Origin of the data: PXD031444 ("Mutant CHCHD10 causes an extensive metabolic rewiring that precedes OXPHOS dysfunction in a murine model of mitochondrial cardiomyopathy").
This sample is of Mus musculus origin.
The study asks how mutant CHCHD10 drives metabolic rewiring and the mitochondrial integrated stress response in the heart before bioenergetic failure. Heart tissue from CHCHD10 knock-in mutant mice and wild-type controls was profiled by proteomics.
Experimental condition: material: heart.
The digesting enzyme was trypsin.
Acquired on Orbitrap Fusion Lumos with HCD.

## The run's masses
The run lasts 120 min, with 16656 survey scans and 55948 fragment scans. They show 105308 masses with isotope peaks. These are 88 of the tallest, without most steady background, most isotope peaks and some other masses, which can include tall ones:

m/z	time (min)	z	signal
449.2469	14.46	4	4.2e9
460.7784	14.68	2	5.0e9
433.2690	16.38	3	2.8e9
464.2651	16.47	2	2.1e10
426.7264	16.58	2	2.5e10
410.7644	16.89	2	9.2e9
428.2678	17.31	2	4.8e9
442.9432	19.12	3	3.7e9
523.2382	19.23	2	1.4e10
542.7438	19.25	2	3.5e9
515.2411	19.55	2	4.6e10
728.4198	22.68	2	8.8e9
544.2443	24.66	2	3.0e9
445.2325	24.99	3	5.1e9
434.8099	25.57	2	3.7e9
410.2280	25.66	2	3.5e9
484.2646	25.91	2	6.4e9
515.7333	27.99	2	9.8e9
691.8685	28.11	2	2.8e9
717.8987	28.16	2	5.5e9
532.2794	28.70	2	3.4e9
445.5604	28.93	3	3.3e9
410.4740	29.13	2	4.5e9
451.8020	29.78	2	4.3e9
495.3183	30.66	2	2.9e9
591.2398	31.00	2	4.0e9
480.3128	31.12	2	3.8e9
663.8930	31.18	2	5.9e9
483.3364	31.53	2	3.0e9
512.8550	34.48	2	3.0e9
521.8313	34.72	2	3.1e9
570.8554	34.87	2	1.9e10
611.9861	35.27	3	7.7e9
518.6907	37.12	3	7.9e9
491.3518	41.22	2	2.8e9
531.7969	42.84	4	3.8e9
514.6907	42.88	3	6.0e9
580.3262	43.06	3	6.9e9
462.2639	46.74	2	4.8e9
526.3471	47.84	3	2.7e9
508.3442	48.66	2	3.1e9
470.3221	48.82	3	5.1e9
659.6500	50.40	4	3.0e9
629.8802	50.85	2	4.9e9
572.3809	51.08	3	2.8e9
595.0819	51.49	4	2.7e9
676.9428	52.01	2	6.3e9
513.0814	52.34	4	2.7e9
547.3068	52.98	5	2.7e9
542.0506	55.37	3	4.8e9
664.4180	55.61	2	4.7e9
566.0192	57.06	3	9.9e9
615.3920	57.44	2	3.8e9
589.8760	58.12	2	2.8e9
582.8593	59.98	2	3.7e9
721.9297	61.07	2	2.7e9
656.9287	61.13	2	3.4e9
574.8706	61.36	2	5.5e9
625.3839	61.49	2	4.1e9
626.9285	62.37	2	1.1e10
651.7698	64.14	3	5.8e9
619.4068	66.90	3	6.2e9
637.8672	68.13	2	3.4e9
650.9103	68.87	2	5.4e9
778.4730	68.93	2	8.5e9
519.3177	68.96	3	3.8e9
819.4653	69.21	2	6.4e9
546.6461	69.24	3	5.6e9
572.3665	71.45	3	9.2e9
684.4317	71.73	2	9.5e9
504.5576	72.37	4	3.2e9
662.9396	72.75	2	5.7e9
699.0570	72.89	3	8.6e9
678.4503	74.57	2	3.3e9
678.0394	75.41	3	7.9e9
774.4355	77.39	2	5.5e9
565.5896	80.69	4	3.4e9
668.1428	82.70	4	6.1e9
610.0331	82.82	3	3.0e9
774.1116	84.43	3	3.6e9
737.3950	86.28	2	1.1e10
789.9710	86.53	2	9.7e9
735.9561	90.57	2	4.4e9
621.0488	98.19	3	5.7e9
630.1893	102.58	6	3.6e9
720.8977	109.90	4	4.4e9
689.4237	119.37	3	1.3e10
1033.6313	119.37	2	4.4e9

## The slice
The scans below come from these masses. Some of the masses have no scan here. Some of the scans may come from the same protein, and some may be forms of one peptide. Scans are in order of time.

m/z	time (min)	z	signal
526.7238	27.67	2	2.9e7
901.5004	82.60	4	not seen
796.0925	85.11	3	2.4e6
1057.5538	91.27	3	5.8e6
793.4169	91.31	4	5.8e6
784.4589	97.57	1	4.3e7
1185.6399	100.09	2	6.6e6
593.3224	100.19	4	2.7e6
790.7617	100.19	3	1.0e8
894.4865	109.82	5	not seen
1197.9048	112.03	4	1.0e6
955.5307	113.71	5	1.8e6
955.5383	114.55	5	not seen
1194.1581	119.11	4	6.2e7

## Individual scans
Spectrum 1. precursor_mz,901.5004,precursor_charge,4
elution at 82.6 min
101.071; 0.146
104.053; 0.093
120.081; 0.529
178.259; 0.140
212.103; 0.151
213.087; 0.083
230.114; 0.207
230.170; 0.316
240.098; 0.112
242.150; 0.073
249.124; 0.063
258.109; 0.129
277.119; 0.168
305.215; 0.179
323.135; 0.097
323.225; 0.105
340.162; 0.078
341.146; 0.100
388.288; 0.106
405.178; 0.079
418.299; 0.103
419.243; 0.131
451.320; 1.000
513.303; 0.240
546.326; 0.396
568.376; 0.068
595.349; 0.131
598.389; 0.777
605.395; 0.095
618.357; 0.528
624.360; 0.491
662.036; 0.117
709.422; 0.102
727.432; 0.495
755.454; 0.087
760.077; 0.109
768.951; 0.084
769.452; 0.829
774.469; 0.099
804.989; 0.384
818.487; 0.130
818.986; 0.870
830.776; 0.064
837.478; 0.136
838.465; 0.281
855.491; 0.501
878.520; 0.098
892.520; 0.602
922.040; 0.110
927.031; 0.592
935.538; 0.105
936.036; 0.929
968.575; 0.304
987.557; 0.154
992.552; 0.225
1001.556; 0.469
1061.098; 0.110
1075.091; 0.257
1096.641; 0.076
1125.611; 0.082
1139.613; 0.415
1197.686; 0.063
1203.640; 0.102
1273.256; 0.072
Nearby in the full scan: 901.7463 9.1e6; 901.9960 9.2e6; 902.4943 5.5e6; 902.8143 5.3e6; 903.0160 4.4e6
First choice: [TMTpro]-K[TMTpro]RIEGGSSNVFSMFEQTQIQEFK[TMTpro]
P(correct): 90%
Runners-up: none close
Fragment matches: y1 (451.320); b12++ (936.036); b10++ (818.986); b9++ (769.452); y2 (598.389); b11++ (892.520); b12-H2O++ (927.031); imm F (120.081); y4 (855.491); y3 (727.432); b12+++ (624.360); b13++ (1001.556); b15++ (1139.613); b10+++ (546.326); y5 (968.575); y4-NH3 (838.465); b14++ (1075.091); b9+++ (513.303); b13-H2O++ (992.552); QT internal (230.114); cleaved tag (305.215); FE internal (277.119); QT-H2O internal (212.103); imm Q (101.071); y4-H2O (837.478); b11+++ (595.349); y4-H2O++ (419.243); EQ internal (258.109); EQ-H2O internal (240.098); b15+++ (760.077); b16++ (1203.640); y3-H2O (709.422); imm M (104.053); FEQ internal (405.178); y6 (1096.641); QI internal (242.150); b4++ (568.376); y7 (1197.686); FE-CO internal (249.124)

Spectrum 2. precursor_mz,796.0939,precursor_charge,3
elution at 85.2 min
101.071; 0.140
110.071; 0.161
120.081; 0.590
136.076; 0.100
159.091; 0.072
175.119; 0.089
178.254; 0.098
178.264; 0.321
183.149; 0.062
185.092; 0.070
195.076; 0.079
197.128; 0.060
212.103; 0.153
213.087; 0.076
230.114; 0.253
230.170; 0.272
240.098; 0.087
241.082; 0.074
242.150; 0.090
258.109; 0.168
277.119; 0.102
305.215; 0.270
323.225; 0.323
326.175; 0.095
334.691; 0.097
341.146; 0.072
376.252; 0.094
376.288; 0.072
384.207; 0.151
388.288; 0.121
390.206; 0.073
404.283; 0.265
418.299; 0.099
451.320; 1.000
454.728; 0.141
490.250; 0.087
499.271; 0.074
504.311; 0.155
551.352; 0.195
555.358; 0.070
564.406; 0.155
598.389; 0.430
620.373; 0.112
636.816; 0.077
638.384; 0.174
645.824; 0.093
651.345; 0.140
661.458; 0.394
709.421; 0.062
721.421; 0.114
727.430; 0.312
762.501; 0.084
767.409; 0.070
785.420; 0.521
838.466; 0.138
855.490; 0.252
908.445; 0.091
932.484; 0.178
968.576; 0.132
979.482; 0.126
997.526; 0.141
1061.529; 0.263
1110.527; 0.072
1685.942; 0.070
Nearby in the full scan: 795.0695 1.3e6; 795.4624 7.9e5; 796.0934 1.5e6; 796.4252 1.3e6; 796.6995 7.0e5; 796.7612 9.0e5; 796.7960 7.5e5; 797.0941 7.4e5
Compared with scan 1, this peptide measures about 1216.71 Da lighter. Shared peaks include scan 1's y1, y2, y3, y4 and y5.
First choice: [TMTpro]-VFSM[Oxidation]FEQTQIQEFK[TMTpro]
P(correct): 99%
Runners-up: none close
Fragment matches: y1 (451.320); imm F (120.081); b4 (785.420); y2 (598.389); y3 (727.430); cleaved tag (305.215); b1 (404.283); b6 (1061.529); QT internal (230.114); y4 (855.490); b2 (551.352); b5 (932.484); b3 (638.384); EQ internal (258.109); QT-H2O internal (212.103); b6-CH4SO (997.526); imm Q (101.071); y4-NH3 (838.466); y5 (968.576); b4-CH4SO (721.421); b3-H2O (620.373); FE internal (277.119); QI internal (242.150); EQ-H2O internal (240.098); a1 (376.288); b4-H2O (767.409); y3-H2O (709.421)

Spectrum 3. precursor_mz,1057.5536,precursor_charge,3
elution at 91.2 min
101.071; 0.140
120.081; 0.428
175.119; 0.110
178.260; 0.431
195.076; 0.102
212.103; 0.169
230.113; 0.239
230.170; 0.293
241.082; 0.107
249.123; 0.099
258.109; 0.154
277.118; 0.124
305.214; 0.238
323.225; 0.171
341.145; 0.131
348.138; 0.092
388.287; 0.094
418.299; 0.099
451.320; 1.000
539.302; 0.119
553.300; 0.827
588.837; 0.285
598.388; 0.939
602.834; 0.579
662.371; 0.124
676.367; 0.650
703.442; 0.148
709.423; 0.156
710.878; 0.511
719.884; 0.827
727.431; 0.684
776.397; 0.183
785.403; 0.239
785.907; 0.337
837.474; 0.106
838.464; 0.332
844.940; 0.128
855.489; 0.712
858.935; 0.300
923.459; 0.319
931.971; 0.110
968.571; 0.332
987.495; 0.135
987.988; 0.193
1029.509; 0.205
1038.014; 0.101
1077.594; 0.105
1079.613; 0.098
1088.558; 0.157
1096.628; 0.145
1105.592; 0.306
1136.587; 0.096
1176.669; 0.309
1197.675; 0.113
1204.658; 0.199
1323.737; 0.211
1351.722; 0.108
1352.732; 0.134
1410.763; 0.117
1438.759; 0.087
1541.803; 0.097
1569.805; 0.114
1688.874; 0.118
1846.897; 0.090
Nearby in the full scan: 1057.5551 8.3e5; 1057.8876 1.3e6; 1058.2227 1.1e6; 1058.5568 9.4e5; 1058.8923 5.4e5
Against scan 1, this peptide measures about 432.33 Da lighter. Recurring here: scan 1's y1, y2, y3, y4, y5, y6 and y7. Shifted by that mass, divided by the ion's charge: scan 1's b10++ to 602.834 (b9++ here), b11++ to 676.367 (b10++ here), b12++ to 719.884 (b11++ here), b13++ to 785.403 (b12++ here), b14++ to 858.935 (b13++ here).
First choice: [TMTpro]-RIEGGSSNVFSMFEQTQIQEFK[TMTpro]
P(correct): 99%
Runners-up: none close
Fragment matches: y1 (451.320); y2 (598.388); b11++ (719.884); b8++ (553.300); y4 (855.489); y3 (727.431); b10++ (676.367); b9++ (602.834); b11-H2O++ (710.878); imm F (120.081); b12++ isotope (785.907); y4-NH3 (838.464); y5 (968.571); b14++ (923.459); a9 (1176.669); b8 (1105.592); b13++ (858.935); b12++ (785.403); QT internal (230.113); cleaved tag (305.214); a10 (1323.737); b9 (1204.658); b15++ isotope (987.988); b12-H2O++ (776.397); QT-H2O internal (212.103); b8-NH3 (1088.558); y3-H2O (709.423); EQ internal (258.109); b3 (703.442); y6 (1096.628); imm Q (101.071); b15++ (987.495); b10 isotope (1352.732); FE internal (277.118); a11 (1410.763); b12 (1569.805); y7 (1197.675); b10 (1351.722); y4-H2O (837.474); a8 (1077.594); b16++ (1038.014); FE-CO internal (249.123); y6-NH3 (1079.613); a12 (1541.803); b11 (1438.759)

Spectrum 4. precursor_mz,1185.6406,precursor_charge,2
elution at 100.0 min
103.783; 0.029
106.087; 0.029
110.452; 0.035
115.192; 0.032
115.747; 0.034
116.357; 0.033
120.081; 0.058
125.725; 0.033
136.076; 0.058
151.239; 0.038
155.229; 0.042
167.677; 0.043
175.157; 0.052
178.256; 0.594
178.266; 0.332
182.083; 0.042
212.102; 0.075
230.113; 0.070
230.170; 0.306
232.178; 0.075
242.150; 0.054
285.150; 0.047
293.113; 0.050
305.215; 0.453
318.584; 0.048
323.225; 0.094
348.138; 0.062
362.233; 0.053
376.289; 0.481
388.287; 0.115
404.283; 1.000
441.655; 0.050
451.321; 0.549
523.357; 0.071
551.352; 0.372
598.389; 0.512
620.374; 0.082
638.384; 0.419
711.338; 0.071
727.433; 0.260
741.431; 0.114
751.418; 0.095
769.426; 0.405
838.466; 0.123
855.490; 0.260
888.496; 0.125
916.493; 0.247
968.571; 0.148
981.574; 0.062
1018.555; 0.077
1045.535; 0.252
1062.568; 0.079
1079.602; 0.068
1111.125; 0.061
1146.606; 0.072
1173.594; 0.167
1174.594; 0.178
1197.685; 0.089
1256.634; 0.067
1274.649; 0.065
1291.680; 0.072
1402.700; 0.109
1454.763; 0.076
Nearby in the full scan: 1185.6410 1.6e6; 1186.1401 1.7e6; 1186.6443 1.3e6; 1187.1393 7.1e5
Compared with scan 2, this peptide measures about 15.99 Da lighter. Recurring here: that scan's b1, b2, b3, y1, y2, y3, y4 and y5. Shifted by that mass: that scan's b4 to 769.426, b5 to 916.493, b6 to 1045.535.
First choice: [TMTpro]-VFSMFEQTQIQEFK[TMTpro]
P(correct): 99%
Runners-up: none close
Fragment matches: b1 (404.283); y1 (451.321); y2 (598.389); a1 (376.289); cleaved tag (305.215); b3 (638.384); b4 (769.426); b2 (551.352); y3 (727.433); y4 (855.490); b6 (1045.535); b5 (916.493); b7 isotope (1174.594); b7 (1173.594); y5 (968.571); a5 (888.496); y4-NH3 (838.466); a4 (741.431); b9 (1402.700); b4-H2O (751.418); y7 (1197.685); b3-H2O (620.374); QT-H2O internal (212.102); a2 (523.357); QT internal (230.113); y6-NH3 (1079.602); b8-H2O (1256.634); b8 (1274.649); imm F (120.081); QI internal (242.150)

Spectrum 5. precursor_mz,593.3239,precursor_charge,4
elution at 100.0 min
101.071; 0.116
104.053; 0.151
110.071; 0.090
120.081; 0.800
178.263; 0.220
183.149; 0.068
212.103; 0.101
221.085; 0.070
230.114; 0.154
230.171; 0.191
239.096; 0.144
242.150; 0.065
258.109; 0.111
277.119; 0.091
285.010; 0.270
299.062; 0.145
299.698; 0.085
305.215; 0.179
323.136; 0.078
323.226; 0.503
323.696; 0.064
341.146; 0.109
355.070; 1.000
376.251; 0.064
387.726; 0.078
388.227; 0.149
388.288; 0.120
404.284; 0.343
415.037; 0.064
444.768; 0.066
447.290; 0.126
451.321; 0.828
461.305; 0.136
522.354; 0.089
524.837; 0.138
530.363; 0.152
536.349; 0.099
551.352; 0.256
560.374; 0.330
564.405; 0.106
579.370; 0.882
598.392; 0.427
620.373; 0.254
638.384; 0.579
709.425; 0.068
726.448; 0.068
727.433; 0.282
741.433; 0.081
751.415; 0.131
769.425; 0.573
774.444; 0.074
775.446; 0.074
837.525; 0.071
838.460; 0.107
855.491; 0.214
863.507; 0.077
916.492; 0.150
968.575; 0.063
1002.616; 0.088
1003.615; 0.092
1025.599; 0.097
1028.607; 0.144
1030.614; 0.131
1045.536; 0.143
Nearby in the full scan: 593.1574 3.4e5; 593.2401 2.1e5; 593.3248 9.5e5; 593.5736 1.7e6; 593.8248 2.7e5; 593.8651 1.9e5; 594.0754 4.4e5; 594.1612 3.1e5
The same neutral mass as scan 4, at another charge and at about the same time. Shared peaks include scan 4's b4, b5, b6, y1, y2, y3, y4 and y5.
First choice: [TMTpro]-VFSMFEQTQIQEFK[TMTpro]
P(correct): 99%
Runners-up: none close
Fragment matches: y1 (451.321); imm F (120.081); b3 (638.384); b4 (769.425); y2 (598.392); b1 (404.284); y3 (727.433); b2 (551.352); b3-H2O (620.373); y4 (855.491); cleaved tag (305.215); QT internal (230.114); imm M (104.053); b5 (916.492); b6 (1045.536); b4-H2O (751.415); imm Q (101.071); EQ internal (258.109); y4-NH3 (838.460); QT-H2O internal (212.103); FE internal (277.119); y2++ (299.698); a4 (741.433); y3-H2O (709.425); QI internal (242.150); y5 (968.575)

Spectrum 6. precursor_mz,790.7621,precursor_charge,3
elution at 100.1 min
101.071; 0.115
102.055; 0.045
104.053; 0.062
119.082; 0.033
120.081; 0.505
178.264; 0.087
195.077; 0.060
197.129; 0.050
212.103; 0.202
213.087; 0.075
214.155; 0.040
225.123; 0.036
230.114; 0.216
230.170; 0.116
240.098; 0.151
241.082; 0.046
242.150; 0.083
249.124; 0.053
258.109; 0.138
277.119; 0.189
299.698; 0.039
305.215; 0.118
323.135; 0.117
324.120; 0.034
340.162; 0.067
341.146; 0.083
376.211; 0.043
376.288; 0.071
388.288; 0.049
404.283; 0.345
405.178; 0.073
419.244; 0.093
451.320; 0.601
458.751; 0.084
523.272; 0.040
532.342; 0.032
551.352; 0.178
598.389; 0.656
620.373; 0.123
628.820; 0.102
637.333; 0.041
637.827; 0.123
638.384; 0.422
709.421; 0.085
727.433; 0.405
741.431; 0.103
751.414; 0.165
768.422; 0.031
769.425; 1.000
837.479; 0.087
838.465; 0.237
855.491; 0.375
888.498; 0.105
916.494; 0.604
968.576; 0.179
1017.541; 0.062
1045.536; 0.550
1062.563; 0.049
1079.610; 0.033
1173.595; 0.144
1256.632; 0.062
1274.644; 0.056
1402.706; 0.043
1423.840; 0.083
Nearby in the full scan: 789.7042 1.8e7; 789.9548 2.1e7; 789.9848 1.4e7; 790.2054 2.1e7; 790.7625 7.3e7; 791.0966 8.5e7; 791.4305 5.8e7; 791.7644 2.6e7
Same neutral mass as scan 5, in a different charge state and at about the same time. Recurring here: that scan's b5, b6, y1, y2, y2++, y3, y4 and y5.
First choice: [TMTpro]-VFSMFEQTQIQEFK[TMTpro]
P(correct): 99%
Runners-up: none close
Fragment matches: b4 (769.425); y2 (598.389); b5 (916.494); y1 (451.320); b6 (1045.536); imm F (120.081); b3 (638.384); y3 (727.433); y4 (855.491); b1 (404.283); y4-NH3 (838.465); QT internal (230.114); QT-H2O internal (212.103); FE internal (277.119); y5 (968.576); b2 (551.352); b4-H2O (751.414); EQ-H2O internal (240.098); b7 (1173.595); EQ internal (258.109); b3-H2O (620.373); cleaved tag (305.215); imm Q (101.071); a5 (888.498); a4 (741.431); y4-H2O++ (419.244); y4-H2O (837.479); y3-H2O (709.421); QI internal (242.150); FEQ internal (405.178); a1 (376.288); a6 (1017.541); imm M (104.053); b8-H2O (1256.632); b8 (1274.644); FE-CO internal (249.124); imm E (102.055); b9 (1402.706); QI-CO internal (214.155); y2++ (299.698); y6-NH3 (1079.610)

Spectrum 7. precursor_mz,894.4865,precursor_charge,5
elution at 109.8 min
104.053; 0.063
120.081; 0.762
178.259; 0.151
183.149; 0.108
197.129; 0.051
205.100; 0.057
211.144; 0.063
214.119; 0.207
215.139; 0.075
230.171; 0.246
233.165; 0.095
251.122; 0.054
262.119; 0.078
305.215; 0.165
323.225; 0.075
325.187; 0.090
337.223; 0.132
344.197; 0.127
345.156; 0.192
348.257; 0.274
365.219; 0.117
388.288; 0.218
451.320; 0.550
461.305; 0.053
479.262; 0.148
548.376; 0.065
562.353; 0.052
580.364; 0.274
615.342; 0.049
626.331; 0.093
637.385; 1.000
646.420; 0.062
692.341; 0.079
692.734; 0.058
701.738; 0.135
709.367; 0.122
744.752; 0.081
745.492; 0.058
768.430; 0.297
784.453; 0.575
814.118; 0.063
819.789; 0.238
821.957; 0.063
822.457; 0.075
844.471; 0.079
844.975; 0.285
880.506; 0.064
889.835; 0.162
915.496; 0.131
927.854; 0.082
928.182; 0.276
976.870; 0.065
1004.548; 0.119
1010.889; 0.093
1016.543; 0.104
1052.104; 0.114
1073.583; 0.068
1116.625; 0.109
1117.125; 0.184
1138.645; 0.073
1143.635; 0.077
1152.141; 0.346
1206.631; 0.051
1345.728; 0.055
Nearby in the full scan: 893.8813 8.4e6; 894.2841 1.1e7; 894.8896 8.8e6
First choice: VNVK[TMTpro]NEEIDEMIK[TMTpro]EAP[Oxidation]GPINFTVFLTMFGEK[TMTpro]
P(correct): 50%
Runners-up: VNVK[TMTpro]NEEIDEM[Oxidation]IK[TMTpro]EAPGPINFTVFLTMFGEK[TMTpro], probability 35%
Fragment matches under the best match: y3 (637.385); imm F (120.081); y4 (784.453); y1 (451.320); y2 (580.364); b2 (214.119); cleaved tag (305.215); y5 (915.496); y6 (1016.543); PIN internal (325.187); imm M (104.053); NVK[TMTpro] internal (646.420); b4 (745.492); b9 (1345.728); y2-H2O (562.353)

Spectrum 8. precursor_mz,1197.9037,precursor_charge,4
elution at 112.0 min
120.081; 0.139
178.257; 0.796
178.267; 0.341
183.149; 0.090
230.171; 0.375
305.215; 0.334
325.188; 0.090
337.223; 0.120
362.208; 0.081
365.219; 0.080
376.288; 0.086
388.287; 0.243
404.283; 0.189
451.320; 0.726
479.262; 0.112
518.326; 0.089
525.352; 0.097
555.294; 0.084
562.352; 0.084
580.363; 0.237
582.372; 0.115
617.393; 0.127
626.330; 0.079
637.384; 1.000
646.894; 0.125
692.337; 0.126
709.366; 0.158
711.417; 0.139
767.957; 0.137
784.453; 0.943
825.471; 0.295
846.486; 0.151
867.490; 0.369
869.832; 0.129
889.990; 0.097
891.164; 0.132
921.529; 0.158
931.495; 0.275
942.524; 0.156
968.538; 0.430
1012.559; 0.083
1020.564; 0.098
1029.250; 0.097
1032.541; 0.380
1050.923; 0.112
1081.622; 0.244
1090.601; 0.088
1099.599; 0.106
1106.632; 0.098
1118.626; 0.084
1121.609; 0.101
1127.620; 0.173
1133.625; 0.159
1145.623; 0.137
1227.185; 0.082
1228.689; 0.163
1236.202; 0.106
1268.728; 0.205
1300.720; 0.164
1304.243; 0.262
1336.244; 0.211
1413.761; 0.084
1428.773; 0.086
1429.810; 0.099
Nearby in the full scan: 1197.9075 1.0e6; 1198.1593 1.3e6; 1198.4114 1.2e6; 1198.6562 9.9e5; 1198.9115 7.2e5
First choice: [TMTpro]-VNVK[TMTpro]NEEIDEM[Oxidation]IK[TMTpro]EAPGPINFTVFLTM[Oxidation]FGEK[TMTpro]
P(correct): 99%
Runners-up: none close
Fragment matches: y3 (637.384); y4 (784.453); y1 (451.320); y6-CH4SO (968.538); y6 (1032.541); b14+++ (867.490); cleaved tag (305.215); b9++ (825.471); y5 (931.495); y7-CH4SO (1081.622); y2 (580.363); b15++ (1336.244); b1 (404.283); y7-H2O (1127.620); b14++ (1300.720); y8-CH4SO (1228.689); b17+++ (942.524); b7++ (711.417); imm F (120.081); y7 (1145.623); b8++ (767.957); b15+++ (891.164); b3 (617.393); b6++ (646.894); b5++ (582.372); PGPIN internal (479.262); b13++ (1236.202); b21+++ (1099.599); b10++ (889.990); b4++ (525.352); PIN internal (325.188); b2 (518.326); a1 (376.288); y2-H2O (562.352); b19+++ (1012.559); FLT internal (362.208); PGPI internal (365.219); PGPINF internal (626.330)

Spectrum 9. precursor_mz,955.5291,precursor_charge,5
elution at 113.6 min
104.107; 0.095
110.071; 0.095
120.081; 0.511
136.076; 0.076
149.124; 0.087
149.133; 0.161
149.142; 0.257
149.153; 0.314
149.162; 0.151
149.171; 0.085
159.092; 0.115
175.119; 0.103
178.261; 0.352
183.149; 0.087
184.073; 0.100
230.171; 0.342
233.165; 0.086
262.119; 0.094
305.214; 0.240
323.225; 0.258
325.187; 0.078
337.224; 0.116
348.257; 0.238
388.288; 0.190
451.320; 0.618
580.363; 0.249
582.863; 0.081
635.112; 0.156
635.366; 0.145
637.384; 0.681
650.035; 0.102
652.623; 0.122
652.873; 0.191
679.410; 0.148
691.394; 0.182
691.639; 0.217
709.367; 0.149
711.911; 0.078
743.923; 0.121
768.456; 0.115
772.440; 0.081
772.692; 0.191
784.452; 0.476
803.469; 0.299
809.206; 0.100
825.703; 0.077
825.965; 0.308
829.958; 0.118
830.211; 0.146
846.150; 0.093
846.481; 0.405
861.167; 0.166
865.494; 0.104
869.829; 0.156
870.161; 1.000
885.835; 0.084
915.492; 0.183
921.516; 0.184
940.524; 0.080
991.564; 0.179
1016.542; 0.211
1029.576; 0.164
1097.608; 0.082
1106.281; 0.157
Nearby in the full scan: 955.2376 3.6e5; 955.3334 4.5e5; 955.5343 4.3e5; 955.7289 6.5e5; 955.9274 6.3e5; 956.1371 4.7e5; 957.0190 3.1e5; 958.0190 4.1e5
First choice: [TMTpro]-VNVK[TMTpro]N[Deamidated]EEIDEMIK[TMTpro]EAP[Oxidation]GPINFTVFLTMFGEK[TMTpro]
P(correct): 40%
Runners-up: [TMTpro]-VNVK[TMTpro]N[Deamidated]EEIDEM[Oxidation]IK[TMTpro]EAPGPINFTVFLTMFGEK[TMTpro], probability 25%; [TMTpro]-VN[Deamidated]VK[TMTpro]NEEIDEM[Oxidation]IK[TMTpro]EAPGPINFTVFLTMFGEK[TMTpro], probability 20%
Fragment matches under the best match: y3 (637.384); y1 (451.320); imm F (120.081); y4 (784.452); b9++ (825.965); y2 (580.363); cleaved tag (305.214); y6 (1016.542); y5 (915.492); b8++ (768.456); b5++ (582.863); PIN internal (325.187); b7++ (711.911)

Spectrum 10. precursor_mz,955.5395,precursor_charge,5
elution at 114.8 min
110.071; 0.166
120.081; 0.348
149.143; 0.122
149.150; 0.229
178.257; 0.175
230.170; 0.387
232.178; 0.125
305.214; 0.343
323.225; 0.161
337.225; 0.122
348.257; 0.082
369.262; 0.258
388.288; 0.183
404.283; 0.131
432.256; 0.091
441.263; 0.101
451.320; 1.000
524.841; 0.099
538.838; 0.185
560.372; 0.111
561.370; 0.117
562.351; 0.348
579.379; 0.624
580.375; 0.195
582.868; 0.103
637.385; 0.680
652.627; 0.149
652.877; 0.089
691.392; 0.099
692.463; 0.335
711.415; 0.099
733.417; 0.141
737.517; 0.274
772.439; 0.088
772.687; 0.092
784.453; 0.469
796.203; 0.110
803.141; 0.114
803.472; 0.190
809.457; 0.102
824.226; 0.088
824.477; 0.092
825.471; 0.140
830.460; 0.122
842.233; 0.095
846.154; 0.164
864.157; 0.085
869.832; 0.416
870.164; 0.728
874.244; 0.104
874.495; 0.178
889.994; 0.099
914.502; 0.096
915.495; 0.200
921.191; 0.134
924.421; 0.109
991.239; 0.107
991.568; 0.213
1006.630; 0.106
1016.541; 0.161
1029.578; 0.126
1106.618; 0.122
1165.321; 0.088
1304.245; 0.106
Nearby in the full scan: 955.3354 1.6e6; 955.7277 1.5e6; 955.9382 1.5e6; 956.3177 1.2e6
First choice: [TMTpro]-VNVK[TMTpro]NEEIDEMIK[TMTpro]EAP[Oxidation]GPINFTVFLTMFGEK[TMTpro] at M+1
P(correct): 55%
Runners-up: [TMTpro]-VNVK[TMTpro]NEEIDEM[Oxidation]IK[TMTpro]EAPGPINFTVFLTMFGEK[TMTpro] at M+1, probability 25%
Fragment matches under the best match: y1 (451.320); y3 (637.385); y4 (784.453); imm F (120.081); y2-H2O (562.351); cleaved tag (305.214); y5 (915.495); y6 (1016.541); b9++ (825.471); b1 (404.283); b10++ (889.994); b7++ (711.415)

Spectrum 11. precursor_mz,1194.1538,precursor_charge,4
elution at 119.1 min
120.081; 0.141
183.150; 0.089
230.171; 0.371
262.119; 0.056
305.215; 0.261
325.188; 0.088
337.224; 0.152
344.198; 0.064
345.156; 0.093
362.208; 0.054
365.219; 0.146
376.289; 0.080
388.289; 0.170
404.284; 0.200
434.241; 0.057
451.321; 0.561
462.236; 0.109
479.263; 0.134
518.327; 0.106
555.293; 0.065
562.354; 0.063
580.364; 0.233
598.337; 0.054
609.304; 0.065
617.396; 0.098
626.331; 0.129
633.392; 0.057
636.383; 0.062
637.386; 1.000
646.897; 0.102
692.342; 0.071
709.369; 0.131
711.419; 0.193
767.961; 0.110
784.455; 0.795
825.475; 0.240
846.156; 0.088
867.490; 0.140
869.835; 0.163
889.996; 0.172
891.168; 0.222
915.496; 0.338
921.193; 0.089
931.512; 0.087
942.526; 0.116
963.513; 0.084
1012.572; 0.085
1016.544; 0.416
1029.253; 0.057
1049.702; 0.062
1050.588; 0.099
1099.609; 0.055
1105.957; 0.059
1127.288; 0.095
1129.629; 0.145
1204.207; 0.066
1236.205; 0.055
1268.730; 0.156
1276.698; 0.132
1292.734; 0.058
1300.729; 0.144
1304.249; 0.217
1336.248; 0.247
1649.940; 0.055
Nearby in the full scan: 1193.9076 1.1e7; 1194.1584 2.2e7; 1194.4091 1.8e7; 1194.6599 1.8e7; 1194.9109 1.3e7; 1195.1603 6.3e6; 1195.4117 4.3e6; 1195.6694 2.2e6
Relative to scan 8, the neutral mass is about 15.00 Da lighter. The peaks in common include scan 8's b15++, b15+++, b17+++, b19+++, y1, y2, y3 and y4.
First choice: [TMTpro]-VNVK[TMTpro]NEEIDEM[Oxidation]IK[TMTpro]EAPGPIN[Deamidated]FTVFLTMFGEK[TMTpro]
P(correct): 70%
Runners-up: [TMTpro]-VNVK[TMTpro]NEEIDEM[Oxidation]IK[TMTpro]EAPGPINFTVFLTMFGEK[TMTpro] at M+1, probability 20%
Fragment matches under the best match: y3 (637.386); y4 (784.455); y1 (451.321); y6 (1016.544); y5 (915.496); cleaved tag (305.215); b15++ (1336.248); b9++ (825.475); y2 (580.364); b15+++ (891.168); b1 (404.284); b7++ (711.419); b10++ (889.996); PGPI internal (365.219); y7 (1129.629); b14++ (1300.729); imm F (120.081); b14+++ (867.490); y8 (1276.698); b17+++ (942.526); b8++ (767.961); b2 (518.327); b6++ (646.897); b3 (617.396); b19+++ (1012.572); b11++ (963.513); a1 (376.289); FLT-H2O internal (344.198); y2-H2O (562.354); b4 (1049.702); K[TMTpro]EA internal (633.392); b13++ (1236.205); b9 (1649.940); FLT internal (362.208)

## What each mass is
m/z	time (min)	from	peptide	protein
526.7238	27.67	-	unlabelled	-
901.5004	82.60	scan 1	[TMTpro]-K[TMTpro]RIEGGSSNVFSMFEQTQIQEFK[TMTpro]	Myl2
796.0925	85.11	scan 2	[TMTpro]-VFSM[Oxidation]FEQTQIQEFK[TMTpro]	Myl2
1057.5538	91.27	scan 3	[TMTpro]-RIEGGSSNVFSMFEQTQIQEFK[TMTpro]	Myl2
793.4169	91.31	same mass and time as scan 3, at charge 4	[TMTpro]-RIEGGSSNVFSMFEQTQIQEFK[TMTpro]	Myl2
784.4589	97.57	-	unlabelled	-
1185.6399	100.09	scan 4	[TMTpro]-VFSMFEQTQIQEFK[TMTpro]	Myl2
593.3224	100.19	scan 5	[TMTpro]-VFSMFEQTQIQEFK[TMTpro]	Myl2
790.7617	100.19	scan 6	[TMTpro]-VFSMFEQTQIQEFK[TMTpro]	Myl2
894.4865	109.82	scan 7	VNVK[TMTpro]NEEIDEMIK[TMTpro]EAP[Oxidation]GPINFTVFLTMFGEK[TMTpro] (site uncertain)	Myl2
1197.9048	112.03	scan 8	[TMTpro]-VNVK[TMTpro]NEEIDEM[Oxidation]IK[TMTpro]EAPGPINFTVFLTM[Oxidation]FGEK[TMTpro]	Myl2
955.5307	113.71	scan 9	[TMTpro]-VNVK[TMTpro]N[Deamidated]EEIDEMIK[TMTpro]EAP[Oxidation]GPINFTVFLTMFGEK[TMTpro] (site uncertain)	Myl2
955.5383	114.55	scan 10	[TMTpro]-VNVK[TMTpro]NEEIDEMIK[TMTpro]EAP[Oxidation]GPINFTVFLTMFGEK[TMTpro] at M+1 (uncertain)	Myl2, if the peptide is right
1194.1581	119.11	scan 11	[TMTpro]-VNVK[TMTpro]NEEIDEM[Oxidation]IK[TMTpro]EAPGPIN[Deamidated]FTVFLTMFGEK[TMTpro] (uncertain)	Myl2

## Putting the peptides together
- Scans 1, 2, 3, 4, 5, 6, 7, 8, 9 and 11: 4 peptides of Myosin regulatory light chain 2, ventricular/cardiac muscle isoform (Myl2, P51667). These scans cover residues 8-30 and 59-89 of its 166 residues. Scan 10 may belong here too.